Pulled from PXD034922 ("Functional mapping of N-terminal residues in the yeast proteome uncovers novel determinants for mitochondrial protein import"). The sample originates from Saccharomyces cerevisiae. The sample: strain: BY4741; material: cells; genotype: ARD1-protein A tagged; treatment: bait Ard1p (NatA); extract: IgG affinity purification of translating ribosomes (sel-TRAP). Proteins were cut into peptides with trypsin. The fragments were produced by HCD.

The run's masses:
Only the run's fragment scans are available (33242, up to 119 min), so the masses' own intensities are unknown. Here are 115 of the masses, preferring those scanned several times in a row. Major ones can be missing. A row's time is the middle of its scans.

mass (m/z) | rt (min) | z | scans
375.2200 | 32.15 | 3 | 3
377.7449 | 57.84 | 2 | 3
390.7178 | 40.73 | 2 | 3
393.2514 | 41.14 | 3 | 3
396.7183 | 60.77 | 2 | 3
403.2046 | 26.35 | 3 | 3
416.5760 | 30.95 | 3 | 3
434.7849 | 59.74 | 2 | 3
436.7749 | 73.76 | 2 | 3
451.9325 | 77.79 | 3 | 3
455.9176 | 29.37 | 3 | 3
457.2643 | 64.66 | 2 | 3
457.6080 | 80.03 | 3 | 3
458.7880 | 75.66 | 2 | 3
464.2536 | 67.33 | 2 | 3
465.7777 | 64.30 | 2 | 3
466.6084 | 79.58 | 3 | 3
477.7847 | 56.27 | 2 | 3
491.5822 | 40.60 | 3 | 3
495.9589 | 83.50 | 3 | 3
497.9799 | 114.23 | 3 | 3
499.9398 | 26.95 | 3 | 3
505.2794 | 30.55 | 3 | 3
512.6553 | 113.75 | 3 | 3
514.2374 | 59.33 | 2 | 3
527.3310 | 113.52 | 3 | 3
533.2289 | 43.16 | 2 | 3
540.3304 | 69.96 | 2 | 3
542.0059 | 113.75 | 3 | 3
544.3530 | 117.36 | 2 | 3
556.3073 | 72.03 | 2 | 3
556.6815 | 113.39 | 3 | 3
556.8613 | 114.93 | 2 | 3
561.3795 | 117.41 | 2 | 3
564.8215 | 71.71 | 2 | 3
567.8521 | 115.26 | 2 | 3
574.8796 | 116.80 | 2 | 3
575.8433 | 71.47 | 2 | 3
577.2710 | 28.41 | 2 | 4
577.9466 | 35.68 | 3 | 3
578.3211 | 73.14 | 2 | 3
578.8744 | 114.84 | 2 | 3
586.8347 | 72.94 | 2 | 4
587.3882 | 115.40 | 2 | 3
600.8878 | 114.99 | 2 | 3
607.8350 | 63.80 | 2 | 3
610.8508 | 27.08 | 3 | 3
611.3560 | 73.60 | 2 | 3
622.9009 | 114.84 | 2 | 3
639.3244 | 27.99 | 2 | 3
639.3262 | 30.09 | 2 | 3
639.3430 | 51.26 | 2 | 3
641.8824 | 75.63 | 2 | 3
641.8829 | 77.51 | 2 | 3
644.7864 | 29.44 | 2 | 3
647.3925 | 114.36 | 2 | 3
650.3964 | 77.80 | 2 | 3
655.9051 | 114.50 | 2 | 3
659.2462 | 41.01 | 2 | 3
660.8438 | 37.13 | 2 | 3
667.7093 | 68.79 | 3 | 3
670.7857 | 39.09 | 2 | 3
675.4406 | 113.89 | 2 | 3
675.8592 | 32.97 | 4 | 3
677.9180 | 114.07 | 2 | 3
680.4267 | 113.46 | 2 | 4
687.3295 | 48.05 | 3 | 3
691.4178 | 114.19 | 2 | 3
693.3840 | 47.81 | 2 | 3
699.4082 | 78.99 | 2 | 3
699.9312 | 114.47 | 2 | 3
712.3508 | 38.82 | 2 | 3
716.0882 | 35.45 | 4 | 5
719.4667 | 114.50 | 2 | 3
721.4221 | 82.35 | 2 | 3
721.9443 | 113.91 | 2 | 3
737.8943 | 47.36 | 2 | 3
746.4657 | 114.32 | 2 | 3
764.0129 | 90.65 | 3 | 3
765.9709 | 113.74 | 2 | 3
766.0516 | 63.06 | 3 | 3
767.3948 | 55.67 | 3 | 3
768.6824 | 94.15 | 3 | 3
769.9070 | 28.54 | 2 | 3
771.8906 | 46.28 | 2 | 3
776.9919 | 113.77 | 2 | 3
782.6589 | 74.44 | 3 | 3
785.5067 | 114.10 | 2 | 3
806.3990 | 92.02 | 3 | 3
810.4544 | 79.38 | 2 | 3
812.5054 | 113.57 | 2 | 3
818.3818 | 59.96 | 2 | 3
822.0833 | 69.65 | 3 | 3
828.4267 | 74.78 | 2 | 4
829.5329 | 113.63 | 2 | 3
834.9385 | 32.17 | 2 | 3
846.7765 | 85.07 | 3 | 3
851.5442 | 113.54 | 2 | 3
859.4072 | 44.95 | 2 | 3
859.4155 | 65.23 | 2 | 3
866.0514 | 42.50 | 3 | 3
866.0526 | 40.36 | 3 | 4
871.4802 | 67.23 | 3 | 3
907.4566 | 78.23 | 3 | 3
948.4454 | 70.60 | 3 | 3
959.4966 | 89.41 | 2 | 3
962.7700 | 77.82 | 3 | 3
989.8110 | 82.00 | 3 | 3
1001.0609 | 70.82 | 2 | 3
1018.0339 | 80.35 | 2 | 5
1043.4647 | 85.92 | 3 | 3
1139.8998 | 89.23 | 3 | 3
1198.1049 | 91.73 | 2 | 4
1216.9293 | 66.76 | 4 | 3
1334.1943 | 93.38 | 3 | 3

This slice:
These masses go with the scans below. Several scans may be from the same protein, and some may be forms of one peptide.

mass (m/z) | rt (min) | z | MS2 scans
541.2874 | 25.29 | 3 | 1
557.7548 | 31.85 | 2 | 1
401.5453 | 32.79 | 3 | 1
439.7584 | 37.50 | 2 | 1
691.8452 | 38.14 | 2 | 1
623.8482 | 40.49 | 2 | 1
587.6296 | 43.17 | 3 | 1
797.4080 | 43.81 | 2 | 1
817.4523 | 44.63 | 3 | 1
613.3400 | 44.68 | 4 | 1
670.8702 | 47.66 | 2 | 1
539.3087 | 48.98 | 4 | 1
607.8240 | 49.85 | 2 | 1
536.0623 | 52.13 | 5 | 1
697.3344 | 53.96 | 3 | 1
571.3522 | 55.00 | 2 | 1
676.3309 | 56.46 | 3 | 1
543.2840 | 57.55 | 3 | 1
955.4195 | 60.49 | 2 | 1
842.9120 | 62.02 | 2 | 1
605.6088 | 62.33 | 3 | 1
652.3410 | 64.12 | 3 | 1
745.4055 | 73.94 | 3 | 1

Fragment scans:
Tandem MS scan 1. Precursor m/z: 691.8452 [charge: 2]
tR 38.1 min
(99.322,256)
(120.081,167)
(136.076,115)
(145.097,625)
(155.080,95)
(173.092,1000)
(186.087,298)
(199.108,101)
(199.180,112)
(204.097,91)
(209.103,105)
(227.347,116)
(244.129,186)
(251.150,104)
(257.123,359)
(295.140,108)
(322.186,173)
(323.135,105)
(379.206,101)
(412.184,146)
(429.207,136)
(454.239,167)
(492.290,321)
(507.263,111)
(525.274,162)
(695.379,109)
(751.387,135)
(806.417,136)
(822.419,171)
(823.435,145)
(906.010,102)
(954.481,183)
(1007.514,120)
Peaks accounted for: 204.097 [y2 +AN], 454.239 [y4 +HI], 525.274 [y5 +A], 695.379 [y7 +AV], 823.435 [y8 +Q], 954.481 [y9 +M], 173.092 [b2 +TA], 244.129 [b3 +A], 429.207 [b5 +NA], 186.087 [y2-H2O], 806.417 [y8-NH3], 155.080 [b2-H2O], 412.184 [b5-NH3], 145.097 [a2], 209.103 [internal AH], 251.150 [internal HI], 257.123 [internal AAN], 322.186 [internal AHI], 379.206 [internal AVAH]
Peptide call: TAANAMQAVAHIAN
How sure: 99%

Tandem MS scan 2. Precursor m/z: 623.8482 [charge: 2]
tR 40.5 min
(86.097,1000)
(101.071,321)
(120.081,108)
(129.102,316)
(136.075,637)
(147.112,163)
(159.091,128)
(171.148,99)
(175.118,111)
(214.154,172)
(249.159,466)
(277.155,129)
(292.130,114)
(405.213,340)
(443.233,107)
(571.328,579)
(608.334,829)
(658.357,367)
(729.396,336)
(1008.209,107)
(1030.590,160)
Peaks accounted for: 147.112 [y1 +K], 571.328 [y5], 658.357 [y6 +S], 729.396 [y7 +A], 277.155 [b2 +IY], 405.213 [b3 +Q], 129.102 [y1-H2O], 249.159 [a2], 292.130 [internal YQ], 86.097 [immonium L/I], 101.071 [immonium Q], 136.075 [immonium Y]
Peptide call: IYQIASPPVMK
How sure: 98%

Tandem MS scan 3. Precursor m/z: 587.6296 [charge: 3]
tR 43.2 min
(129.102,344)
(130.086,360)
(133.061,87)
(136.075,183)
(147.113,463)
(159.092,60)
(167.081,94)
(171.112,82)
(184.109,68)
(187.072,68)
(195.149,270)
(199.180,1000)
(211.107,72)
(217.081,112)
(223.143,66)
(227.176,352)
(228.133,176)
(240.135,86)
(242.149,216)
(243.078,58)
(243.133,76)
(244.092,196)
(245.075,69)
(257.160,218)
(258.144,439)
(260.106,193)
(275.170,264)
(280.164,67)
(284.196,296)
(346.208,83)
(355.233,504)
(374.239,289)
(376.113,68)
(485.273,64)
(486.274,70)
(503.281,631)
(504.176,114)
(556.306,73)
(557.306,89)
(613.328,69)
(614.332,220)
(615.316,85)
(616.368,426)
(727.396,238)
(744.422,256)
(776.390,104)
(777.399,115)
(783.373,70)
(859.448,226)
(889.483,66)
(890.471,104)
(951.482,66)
Peaks accounted for: 147.113 [y1 +K], 275.170 [y2 +Q], 374.239 [y3 +V], 503.281 [y4 +E], 616.368 [y5 +I], 744.422 [y6 +Q], 859.448 [y7 +D], 227.176 [b2 +LI], 355.233 [b3 +Q], 486.274 [b4 +M], 615.316 [b5 +E], 129.102 [y1-H2O], 130.086 [y1-NH3], 257.160 [y2-H2O], 258.144 [y2-NH3], 485.273 [y4-H2O], 727.396 [y6-NH3], 783.373 [b7-H2O], 199.180 [a2], 187.072 [internal DA], 217.081 [internal TD], 228.133 [internal VQ], 242.149 [internal IQ], 243.133 [internal IE], 244.092 [internal DQ], 245.075 [internal ED], 260.106 [internal QM], 376.113 [internal MED], 504.176 [internal QMED]
Peptide call: LIQMEDATDQIEVQK
How sure: 99%

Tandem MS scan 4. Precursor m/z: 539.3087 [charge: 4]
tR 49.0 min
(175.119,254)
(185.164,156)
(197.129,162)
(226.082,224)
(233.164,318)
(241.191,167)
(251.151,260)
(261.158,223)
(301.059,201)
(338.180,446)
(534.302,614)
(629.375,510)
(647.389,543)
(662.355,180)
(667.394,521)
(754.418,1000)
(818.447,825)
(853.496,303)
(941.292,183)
Peaks accounted for: 175.119 [y1 +R], 667.394 [y5], 754.418 [y6 +S], 853.496 [y7 +V], 251.151 [b2 +IH], 338.180 [b3 +S], 534.302 [b5 +PV], 647.389 [b6 +L], 629.375 [b6-H2O], 197.129 [internal PV]
Peptide call: IHSPVLVNQAELVSHELIR
How sure: 90%

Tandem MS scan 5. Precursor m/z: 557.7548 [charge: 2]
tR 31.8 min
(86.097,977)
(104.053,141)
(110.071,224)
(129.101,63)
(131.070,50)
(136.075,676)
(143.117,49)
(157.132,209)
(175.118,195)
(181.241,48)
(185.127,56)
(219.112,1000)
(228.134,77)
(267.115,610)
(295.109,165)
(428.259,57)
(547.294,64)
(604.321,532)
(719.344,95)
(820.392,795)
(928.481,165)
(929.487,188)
Peaks accounted for: 175.118 [y1 +R], 547.294 [y4 +MLQ], 604.321 [y5 +G], 719.344 [y6 +D], 820.392 [y7 +T], 295.109 [b2 +YM], 267.115 [a2], 86.097 [immonium L/I], 104.053 [immonium M], 136.075 [immonium Y]
Peptide call: YMTDGMLQR
How sure: 99%

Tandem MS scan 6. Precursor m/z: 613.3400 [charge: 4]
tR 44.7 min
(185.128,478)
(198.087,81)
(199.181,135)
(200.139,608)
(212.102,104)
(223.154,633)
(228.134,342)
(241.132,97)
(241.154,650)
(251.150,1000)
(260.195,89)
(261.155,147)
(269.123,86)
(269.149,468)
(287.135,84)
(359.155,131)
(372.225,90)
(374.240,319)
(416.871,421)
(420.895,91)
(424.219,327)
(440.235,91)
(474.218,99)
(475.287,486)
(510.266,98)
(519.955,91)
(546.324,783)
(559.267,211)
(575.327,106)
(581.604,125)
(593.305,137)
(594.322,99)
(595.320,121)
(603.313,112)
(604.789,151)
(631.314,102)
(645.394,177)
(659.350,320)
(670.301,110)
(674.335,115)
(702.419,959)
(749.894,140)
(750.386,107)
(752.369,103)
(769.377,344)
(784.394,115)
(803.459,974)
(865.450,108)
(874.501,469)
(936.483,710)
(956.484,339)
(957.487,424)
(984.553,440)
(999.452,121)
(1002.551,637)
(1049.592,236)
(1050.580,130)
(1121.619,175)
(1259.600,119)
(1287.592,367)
Peaks accounted for: 260.195 [y2 +LK], 374.240 [y4 +GG], 475.287 [y5 +T], 546.324 [y6 +A], 645.394 [y7 +V], 702.419 [y8 +G], 803.459 [y9 +T], 874.501 [y10 +A], 1002.551 [y12 +GA], 185.128 [b2 +IA], 440.235 [b10++], 936.483 [b11 +G], 1049.592 [b12 +I], 984.553 [y12-H2O], 659.350 [b16-H2O++], 228.134 [internal GIG], 287.135 [internal ASGA]
Peptide call: IASGAAHATVGIAGTGIGAATGVATGGLK
How sure: 90%

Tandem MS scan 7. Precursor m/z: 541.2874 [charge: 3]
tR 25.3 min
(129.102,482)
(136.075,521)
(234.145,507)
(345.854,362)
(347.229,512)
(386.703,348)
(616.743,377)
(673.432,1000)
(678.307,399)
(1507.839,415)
Peaks accounted for: 234.145 [y2 +SK], 347.229 [y3 +L], 673.432 [y7], 678.307 [b5], 129.102 [y1-H2O], 136.075 [immonium Y]
Peptide call: KYEQEAAEGGIVLSK
How sure: 90%

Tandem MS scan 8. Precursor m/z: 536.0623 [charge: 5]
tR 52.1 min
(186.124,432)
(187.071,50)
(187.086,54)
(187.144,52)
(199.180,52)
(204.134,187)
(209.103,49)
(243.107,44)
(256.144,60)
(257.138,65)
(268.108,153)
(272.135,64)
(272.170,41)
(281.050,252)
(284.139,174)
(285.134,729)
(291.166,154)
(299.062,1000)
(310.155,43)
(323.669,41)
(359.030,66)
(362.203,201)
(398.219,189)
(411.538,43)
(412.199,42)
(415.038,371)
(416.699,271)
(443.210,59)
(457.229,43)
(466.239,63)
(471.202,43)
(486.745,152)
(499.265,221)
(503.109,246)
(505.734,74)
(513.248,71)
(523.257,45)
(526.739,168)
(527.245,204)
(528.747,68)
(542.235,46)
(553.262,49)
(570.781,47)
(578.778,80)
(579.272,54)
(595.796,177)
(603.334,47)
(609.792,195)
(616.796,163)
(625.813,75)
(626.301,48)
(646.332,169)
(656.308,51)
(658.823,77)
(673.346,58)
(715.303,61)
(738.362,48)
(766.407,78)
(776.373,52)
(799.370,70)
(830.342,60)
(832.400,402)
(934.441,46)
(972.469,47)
Peaks accounted for: 204.134 [y2 +GK], 291.166 [y3 +S], 362.203 [y4 +A], 499.265 [y5 +H], 646.332 [y6 +F], 323.669 [y6++], 832.400 [y8 +GE], 416.699 [y8++], 466.239 [y9++ +V], 523.257 [y10++ +N], 285.134 [b2 +FH], 398.219 [b3 +L], 513.248 [b4 +D], 715.303 [b6 +SD], 830.342 [b7 +D], 609.792 [b10++ +KLF], 186.124 [y2-H2O], 457.229 [y9-H2O++], 578.778 [y11-NH3++], 471.202 [b8-NH3++], 527.245 [b9-H2O++], 257.138 [a2], 187.071 [internal GE], 209.103 [internal HA], 243.107 [internal QN], 256.144 [internal PW-CO], 284.139 [internal PW], 412.199 [internal PWQ]
Peptide call: FHLDSDDKLFPWQNVGEFHASGK isolated at M+2
How sure: 98%

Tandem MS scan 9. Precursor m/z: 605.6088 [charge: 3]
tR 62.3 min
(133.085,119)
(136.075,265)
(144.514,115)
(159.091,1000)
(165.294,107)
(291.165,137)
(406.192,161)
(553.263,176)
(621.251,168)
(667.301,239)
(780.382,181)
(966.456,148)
Peaks accounted for: 291.165 [y3 +GSK], 406.192 [y4 +N(deam)], 553.263 [y5 +F], 667.301 [y6 +N], 780.382 [y7 +L], 966.456 [y8 +W], 621.251 [b5], 136.075 [immonium Y], 159.091 [immonium W]
Peptide call: QAYEEPMWLNFN(deam)GSK
How sure: 99%

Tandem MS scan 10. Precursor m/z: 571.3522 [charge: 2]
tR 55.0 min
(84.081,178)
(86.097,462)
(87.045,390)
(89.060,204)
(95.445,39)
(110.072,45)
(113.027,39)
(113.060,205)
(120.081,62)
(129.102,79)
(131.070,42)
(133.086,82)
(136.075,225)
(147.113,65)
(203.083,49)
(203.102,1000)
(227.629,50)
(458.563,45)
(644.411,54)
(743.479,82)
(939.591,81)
Peaks accounted for: 203.102 [y2 +PS], 644.411 [b6], 743.479 [b7 +V], 939.591 [b9 +PV], 84.081 [immonium K-NH3], 86.097 [immonium L/I], 120.081 [immonium F]
Peptide call: KALAIFVPVPS
How sure: 70%

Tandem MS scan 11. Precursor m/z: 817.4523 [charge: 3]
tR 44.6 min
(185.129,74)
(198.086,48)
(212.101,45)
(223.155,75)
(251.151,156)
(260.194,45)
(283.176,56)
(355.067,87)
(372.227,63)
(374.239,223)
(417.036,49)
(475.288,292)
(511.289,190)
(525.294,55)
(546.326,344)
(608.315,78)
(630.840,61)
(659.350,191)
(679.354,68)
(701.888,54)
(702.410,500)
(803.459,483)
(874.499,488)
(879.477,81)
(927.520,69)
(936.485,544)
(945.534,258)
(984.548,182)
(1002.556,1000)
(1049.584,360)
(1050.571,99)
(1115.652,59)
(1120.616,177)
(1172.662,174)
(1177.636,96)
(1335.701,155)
The same neutral mass as scan 6, at another charge and at about the same time. The peaks in common include that scan's y2, y4, y5, y6, y8, y9, y10 and y12.
Peaks accounted for: 260.194 [y2 +LK], 374.239 [y4 +GG], 475.288 [y5 +T], 546.326 [y6 +A], 702.410 [y8 +GV], 803.459 [y9 +T], 874.499 [y10 +A], 945.534 [y11 +A], 1002.556 [y12 +G], 1115.652 [y13 +I], 1172.662 [y14 +G], 185.129 [b2 +IA], 608.315 [b7], 679.354 [b8 +A], 879.477 [b10 +TV], 936.485 [b11 +G], 1049.584 [b12 +I], 525.294 [b12++], 1120.616 [b13 +A], 1177.636 [b14 +G], 1335.701 [b16 +TG], 927.520 [y11-H2O], 984.548 [y12-H2O], 630.840 [b15-H2O++], 659.350 [b16-H2O++]
Peptide call: IASGAAHATVGIAGTGIGAATGVATGGLK
How sure: 99%

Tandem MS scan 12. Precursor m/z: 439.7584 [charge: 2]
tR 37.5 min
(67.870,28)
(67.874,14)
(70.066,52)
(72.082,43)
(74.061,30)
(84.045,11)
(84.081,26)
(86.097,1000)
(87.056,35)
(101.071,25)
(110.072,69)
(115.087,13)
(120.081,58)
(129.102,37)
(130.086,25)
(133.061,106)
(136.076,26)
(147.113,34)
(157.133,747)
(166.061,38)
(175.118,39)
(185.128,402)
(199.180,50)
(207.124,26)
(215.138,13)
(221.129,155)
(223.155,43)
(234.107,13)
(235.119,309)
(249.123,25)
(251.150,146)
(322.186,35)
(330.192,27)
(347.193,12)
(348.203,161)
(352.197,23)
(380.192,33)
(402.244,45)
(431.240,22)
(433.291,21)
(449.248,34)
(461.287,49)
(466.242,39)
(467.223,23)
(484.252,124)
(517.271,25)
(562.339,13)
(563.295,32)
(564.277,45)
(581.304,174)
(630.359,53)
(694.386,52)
Peaks accounted for: 133.061 [y1 +N], 234.107 [y2 +T], 347.193 [y3 +L], 484.252 [y4 +H], 581.304 [y5 +P], 694.386 [y6 +L], 185.128 [b2 +AL], 466.242 [y4-H2O], 467.223 [y4-NH3], 563.295 [y5-H2O], 564.277 [y5-NH3], 157.133 [a2], 431.240 [precursor-NH3++], 207.124 [internal PH-CO], 215.138 [internal LT], 223.155 [internal HL-CO], 235.119 [internal PH], 251.150 [internal HL], 348.203 [internal LPH], 352.197 [internal HLT], 449.248 [internal PHLT], 461.287 [internal LLPH], 70.066 [immonium P], 74.061 [immonium T], 86.097 [immonium L/I], 87.056 [immonium N], 110.072 [immonium H]
Peptide call: ALLPHLTN
How sure: 99%

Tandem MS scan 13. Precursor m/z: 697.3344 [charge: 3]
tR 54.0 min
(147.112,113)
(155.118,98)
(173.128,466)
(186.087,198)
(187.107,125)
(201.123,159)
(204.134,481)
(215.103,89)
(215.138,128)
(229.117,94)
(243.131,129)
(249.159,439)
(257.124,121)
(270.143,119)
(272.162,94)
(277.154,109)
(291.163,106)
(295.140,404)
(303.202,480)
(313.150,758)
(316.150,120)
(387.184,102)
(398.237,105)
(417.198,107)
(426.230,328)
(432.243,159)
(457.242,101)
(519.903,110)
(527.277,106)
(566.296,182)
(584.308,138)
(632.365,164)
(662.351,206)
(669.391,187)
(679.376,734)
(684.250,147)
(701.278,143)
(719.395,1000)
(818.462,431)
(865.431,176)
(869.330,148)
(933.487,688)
Peaks accounted for: 147.112 [y1 +K], 204.134 [y2 +G], 303.202 [y3 +V], 432.243 [y4 +E], 632.365 [y6 +SL], 719.395 [y7 +S], 818.462 [y8 +V], 933.487 [y9 +D], 701.278 [b7], 187.107 [y2-NH3], 684.250 [b7-NH3], 869.330 [b9-NH3], 257.124 [internal GQA], 272.162 [internal ASL], 316.150 [internal SLD], 387.184 [internal ASLD], 417.198 [internal SSLE]
Peptide call: AGDNDDLGQASLDVSSLEVGK
How sure: 90%

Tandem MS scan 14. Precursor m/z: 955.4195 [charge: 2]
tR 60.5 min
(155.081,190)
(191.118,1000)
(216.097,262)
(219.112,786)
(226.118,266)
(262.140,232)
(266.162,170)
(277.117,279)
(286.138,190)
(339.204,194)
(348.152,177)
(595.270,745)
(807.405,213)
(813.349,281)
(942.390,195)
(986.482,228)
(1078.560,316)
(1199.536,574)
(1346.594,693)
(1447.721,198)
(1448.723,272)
Peaks accounted for: 262.140 [y2 +DK], 595.270 [y5 +GFE], 813.349 [y7 +SM], 942.390 [y8 +E], 1199.536 [y11 +GSL], 1346.594 [y12 +F], 219.112 [b2 +AF], 348.152 [b3 +E], 191.118 [a2], 216.097 [internal SQ], 277.117 [internal FE]
Peptide call: AFESQFGSLESMGFEDK isolated at M+1
How sure: 99%

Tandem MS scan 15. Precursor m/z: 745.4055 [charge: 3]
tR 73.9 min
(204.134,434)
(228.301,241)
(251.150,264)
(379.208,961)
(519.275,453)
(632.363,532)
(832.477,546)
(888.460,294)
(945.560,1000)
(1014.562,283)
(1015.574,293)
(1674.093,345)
Peaks accounted for: 204.134 [y2 +GK], 519.275 [y5 +SDL], 632.363 [y6 +L], 832.477 [y8 +SL], 945.560 [y9 +L], 251.150 [b2 +IH], 379.208 [b3 +Q], 888.460 [b8]
Peptide call: IHQPDPTVSNSLLSLLSDLGK
How sure: 90%

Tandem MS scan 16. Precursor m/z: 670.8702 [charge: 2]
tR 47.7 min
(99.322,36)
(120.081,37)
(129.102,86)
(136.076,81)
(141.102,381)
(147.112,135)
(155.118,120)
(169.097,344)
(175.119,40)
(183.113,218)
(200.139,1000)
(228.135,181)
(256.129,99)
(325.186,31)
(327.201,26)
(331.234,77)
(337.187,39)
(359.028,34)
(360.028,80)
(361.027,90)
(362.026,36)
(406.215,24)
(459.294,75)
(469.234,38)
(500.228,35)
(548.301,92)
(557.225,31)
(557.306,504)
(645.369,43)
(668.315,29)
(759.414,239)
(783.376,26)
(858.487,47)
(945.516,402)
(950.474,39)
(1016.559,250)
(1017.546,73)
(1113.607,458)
Peaks accounted for: 147.112 [y1 +K], 331.234 [y3 +AL], 459.294 [y4 +Q], 645.369 [y5 +W], 759.414 [y6 +N], 858.487 [y7 +V], 945.516 [y8 +S], 1016.559 [y9 +A], 1113.607 [y10 +P], 557.306 [y10++], 228.135 [b2 +NL], 325.186 [b3 +P], 129.102 [y1-H2O], 548.301 [y10-H2O++], 200.139 [a2], 141.102 [internal PA-CO], 169.097 [internal PA], 256.129 [internal PAS], 500.228 [internal NWQA]
Peptide call: NLPASVNWQALK
How sure: 99%

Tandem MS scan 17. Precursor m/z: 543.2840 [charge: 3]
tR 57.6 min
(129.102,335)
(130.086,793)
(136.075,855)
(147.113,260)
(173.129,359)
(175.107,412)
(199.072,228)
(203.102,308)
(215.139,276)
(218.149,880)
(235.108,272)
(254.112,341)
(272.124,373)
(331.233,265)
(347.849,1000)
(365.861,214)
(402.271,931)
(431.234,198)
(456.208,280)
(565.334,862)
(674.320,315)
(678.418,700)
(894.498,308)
Peaks accounted for: 147.113 [y1 +K], 218.149 [y2 +A], 331.233 [y3 +I], 402.271 [y4 +A], 565.334 [y5 +Y], 678.418 [y6 +L], 894.498 [y8 +SE], 203.102 [b2 +TT], 129.102 [y1-H2O], 130.086 [y1-NH3], 272.124 [b3-H2O], 175.107 [a2], 215.139 [internal TL], 235.108 [internal YA], 136.075 [immonium Y]
Peptide call: TTSTTLESELYAIAK
How sure: 99%

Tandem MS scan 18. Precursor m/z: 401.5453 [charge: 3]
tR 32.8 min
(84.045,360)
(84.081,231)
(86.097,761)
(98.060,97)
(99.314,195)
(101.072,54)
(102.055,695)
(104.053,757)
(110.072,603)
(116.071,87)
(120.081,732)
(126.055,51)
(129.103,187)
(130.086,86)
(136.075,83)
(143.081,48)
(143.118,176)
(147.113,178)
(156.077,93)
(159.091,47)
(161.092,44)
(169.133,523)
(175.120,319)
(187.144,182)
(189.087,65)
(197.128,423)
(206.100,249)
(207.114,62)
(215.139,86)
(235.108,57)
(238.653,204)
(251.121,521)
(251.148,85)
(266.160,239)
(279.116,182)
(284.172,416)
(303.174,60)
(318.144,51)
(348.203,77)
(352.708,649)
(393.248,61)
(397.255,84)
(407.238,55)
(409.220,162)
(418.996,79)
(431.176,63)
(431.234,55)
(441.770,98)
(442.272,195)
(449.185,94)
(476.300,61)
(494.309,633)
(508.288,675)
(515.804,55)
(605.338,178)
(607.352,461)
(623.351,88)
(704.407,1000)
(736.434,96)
Peaks accounted for: 147.113 [y1 +K], 284.172 [y2 +H], 397.255 [y3 +L], 494.309 [y4 +P], 623.351 [y5 +E], 736.434 [y6 +L], 279.116 [b2 +MF], 129.103 [y1-H2O], 130.086 [y1-NH3], 266.160 [y2-H2O], 476.300 [y4-H2O], 605.338 [y5-H2O], 303.174 [y5-H2O++], 449.185 [b4-H2O], 251.121 [a2], 348.203 [internal PLH], 84.045 [immonium E-H2O], 84.081 [immonium K-NH3], 86.097 [immonium L/I], 102.055 [immonium E], 104.053 [immonium M], 110.072 [immonium H], 120.081 [immonium F]
Peptide call: MFSTLEPLHK
How sure: 99%

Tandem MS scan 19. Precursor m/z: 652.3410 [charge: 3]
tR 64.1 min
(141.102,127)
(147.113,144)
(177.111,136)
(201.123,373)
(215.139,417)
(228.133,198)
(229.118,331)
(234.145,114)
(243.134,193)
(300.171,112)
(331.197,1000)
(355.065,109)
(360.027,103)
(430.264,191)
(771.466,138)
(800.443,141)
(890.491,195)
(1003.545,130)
Peaks accounted for: 147.113 [y1 +K], 234.145 [y2 +S], 331.197 [y3 +P], 430.264 [y4 +V], 771.466 [y7 +EVL], 228.133 [b2 +IN], 201.123 [internal EV-CO], 215.139 [internal TI], 229.118 [internal EV], 243.134 [internal IE]
Peptide call: INEPSWNETIEVLVPSK
How sure: 90%

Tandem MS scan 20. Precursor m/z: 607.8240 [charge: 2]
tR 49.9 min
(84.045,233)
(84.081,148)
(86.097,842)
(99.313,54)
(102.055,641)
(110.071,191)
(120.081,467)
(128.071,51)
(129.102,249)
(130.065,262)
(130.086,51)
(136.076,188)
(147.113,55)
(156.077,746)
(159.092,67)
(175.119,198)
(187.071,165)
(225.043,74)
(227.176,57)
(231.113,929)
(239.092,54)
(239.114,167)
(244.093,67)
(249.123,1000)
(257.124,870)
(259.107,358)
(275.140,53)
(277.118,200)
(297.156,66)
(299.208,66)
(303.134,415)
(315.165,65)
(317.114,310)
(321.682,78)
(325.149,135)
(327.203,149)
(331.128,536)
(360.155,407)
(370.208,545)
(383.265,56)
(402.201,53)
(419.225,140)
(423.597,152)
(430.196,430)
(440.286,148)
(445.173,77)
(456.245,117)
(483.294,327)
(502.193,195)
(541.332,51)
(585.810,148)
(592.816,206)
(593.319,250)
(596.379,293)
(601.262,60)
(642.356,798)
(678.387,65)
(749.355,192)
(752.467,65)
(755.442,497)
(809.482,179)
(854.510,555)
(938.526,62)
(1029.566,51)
Peaks accounted for: 156.077 [y1 +H], 257.124 [y2 +T], 370.208 [y3 +I], 483.294 [y4 +I], 596.379 [y5 +I], 752.467 [y7 +GV], 809.482 [y8 +G], 938.526 [y9 +E], 277.118 [b2 +EF], 239.114 [y2-H2O], 259.107 [b2-H2O], 445.173 [b4-H2O], 502.193 [b5-H2O], 601.262 [b6-H2O], 102.055 [a1], 249.123 [a2], 187.071 [internal EG], 227.176 [internal II], 244.093 [internal EGG], 327.203 [internal GGVI], 383.265 [internal GVII], 84.045 [immonium E-H2O], 86.097 [immonium L/I], 110.071 [immonium H], 120.081 [immonium F]
Peptide call: EFEGGVIIITH
How sure: 99%

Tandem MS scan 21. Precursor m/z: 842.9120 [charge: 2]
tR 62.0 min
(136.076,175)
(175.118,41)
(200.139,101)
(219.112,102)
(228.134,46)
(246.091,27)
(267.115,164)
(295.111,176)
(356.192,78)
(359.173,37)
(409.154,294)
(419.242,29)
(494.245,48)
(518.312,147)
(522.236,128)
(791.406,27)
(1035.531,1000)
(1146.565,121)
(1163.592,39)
Peaks accounted for: 175.118 [y1 +R], 419.242 [y3 +ML], 518.312 [y4 +V], 791.406 [y7 +GTD], 1035.531 [y9 +PF], 1163.592 [y10 +Q], 295.111 [b2 +YM], 409.154 [b3 +N], 522.236 [b4 +L], 1146.565 [y10-NH3], 267.115 [a2], 494.245 [a4], 200.139 [internal NL-CO], 228.134 [internal NL], 246.091 [internal MN], 356.192 [internal NLQ], 359.173 [internal MNL], 136.076 [immonium Y]
Peptide call: YMNLQPFGTDVMLR
How sure: 99%

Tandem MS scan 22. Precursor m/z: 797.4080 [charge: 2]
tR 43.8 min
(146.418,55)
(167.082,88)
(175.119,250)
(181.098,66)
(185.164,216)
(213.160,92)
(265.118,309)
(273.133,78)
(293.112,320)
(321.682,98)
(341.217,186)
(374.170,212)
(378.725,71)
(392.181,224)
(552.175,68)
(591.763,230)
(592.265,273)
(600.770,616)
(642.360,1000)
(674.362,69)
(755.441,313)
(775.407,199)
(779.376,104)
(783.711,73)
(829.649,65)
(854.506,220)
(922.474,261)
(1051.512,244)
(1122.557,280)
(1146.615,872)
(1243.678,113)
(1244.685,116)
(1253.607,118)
Peaks accounted for: 175.119 [y1 +R], 674.362 [y6], 775.407 [y7 +T], 922.474 [y8 +F], 1051.512 [y9 +E], 1122.557 [y10 +A], 1253.607 [y11 +M], 213.160 [b2 +IV], 341.217 [b3 +Q], 185.164 [a2]
Peptide call: IVQMAEFTSGNLQR
How sure: 99%

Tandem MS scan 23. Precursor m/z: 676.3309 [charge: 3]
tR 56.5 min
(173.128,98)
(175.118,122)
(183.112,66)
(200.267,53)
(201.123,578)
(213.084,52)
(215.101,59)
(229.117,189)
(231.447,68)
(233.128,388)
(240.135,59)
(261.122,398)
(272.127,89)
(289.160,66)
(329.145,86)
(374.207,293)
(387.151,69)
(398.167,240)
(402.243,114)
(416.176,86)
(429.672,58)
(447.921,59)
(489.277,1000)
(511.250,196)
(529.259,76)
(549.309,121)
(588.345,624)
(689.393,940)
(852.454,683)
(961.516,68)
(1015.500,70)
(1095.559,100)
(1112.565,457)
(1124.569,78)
Peaks accounted for: 175.118 [y1 +R], 289.160 [y2 +N], 402.243 [y3 +L], 489.277 [y4 +S], 588.345 [y5 +V], 689.393 [y6 +T], 852.454 [y7 +Y], 1112.565 [y9 +PY], 529.259 [b6], 511.250 [b6-H2O], 173.128 [internal LS-CO], 183.112 [internal LS-H2O], 201.123 [internal LS], 213.084 [internal DP], 215.101 [internal DV], 229.117 [internal DL], 233.128 [internal PY-CO], 261.122 [internal PY], 329.145 [internal GVGD], 387.151 [internal GDVD]
Peptide call: GDLSGVGDVDPYYTVSLNR
How sure: 99%

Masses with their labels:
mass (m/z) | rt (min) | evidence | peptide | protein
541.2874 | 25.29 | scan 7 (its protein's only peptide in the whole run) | KYEQEAAEGGIVLSK | FAF1 (rests on one peptide)
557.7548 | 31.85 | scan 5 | YMTDGMLQR | PRP22
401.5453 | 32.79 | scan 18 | MFSTLEPLHK | TOR1
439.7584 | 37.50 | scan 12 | ALLPHLTN | YEF3
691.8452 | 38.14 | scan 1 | TAANAMQAVAHIAN | YEF3
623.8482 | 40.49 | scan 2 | IYQIASPPVMK | PRP22
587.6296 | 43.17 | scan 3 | LIQMEDATDQIEVQK | VPH1
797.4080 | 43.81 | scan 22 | IVQMAEFTSGNLQR | TOR1
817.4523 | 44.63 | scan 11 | IASGAAHATVGIAGTGIGAATGVATGGLK | TCB3
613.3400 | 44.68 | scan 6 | IASGAAHATVGIAGTGIGAATGVATGGLK | TCB3
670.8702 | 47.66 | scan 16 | NLPASVNWQALK | HRB1
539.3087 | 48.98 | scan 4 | IHSPVLVNQAELVSHELIR | TOR1
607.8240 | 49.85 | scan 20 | EFEGGVIIITH | YEF3
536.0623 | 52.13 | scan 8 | FHLDSDDKLFPWQNVGEFHASGK isolated at M+2 | TCB3
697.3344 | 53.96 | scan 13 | AGDNDDLGQASLDVSSLEVGK | TCB3
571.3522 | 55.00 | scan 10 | KALAIFVPVPS (uncertain) | RPS7A, if the peptide is right
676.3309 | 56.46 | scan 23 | GDLSGVGDVDPYYTVSLNR | TCB3
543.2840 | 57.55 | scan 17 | TTSTTLESELYAIAK | VPH1
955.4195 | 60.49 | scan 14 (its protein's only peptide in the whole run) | AFESQFGSLESMGFEDK isolated at M+1 | FAF1 (rests on one peptide)
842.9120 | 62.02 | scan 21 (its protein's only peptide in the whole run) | YMNLQPFGTDVMLR | YLH47 (rests on one peptide)
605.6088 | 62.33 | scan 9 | QAYEEPMWLNFN(deam)GSK | TCB3
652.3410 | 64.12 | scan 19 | INEPSWNETIEVLVPSK | TCB3
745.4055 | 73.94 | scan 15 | IHQPDPTVSNSLLSLLSDLGK | TOR1

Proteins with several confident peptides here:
- Scans 1, 12 and 20: 3 peptides of Elongation factor 3A (YEF3, P16521). These scans cover residues 63-76, 128-135 and 941-951 of its 1044 residues.
- Scans 2 and 5: 2 peptides of Pre-mRNA-splicing factor ATP-dependent RNA helicase PRP22 (PRP22, P24384). These scans cover residues 132-142 and 578-586 of its 1145 residues.
- Scans 3 and 17: 2 peptides of V-type proton ATPase subunit a, vacuolar isoform (VPH1, P32563). These scans cover residues 121-135 and 290-304 of its 840 residues.
- Scans 4, 15, 18 and 22: 4 peptides of Serine/threonine-protein kinase TOR1 (TOR1, P35169). These scans cover residues 1079-1092, 1883-1903, 1937-1955 and 1984-1993 of its 2470 residues.
- Scans 6, 8, 9, 11, 13, 19 and 23: 6 peptides of Tricalbin-3 (TCB3, Q03640). These scans cover residues 162-184, 707-723, 811-829, 1096-1110, 1208-1228 and 1271-1299 of its 1545 residues.
- Scans 7 and 14: 2 peptides of Protein FAF1 (FAF1, P40546). These scans cover residues 18-34 and 252-266 of its 346 residues.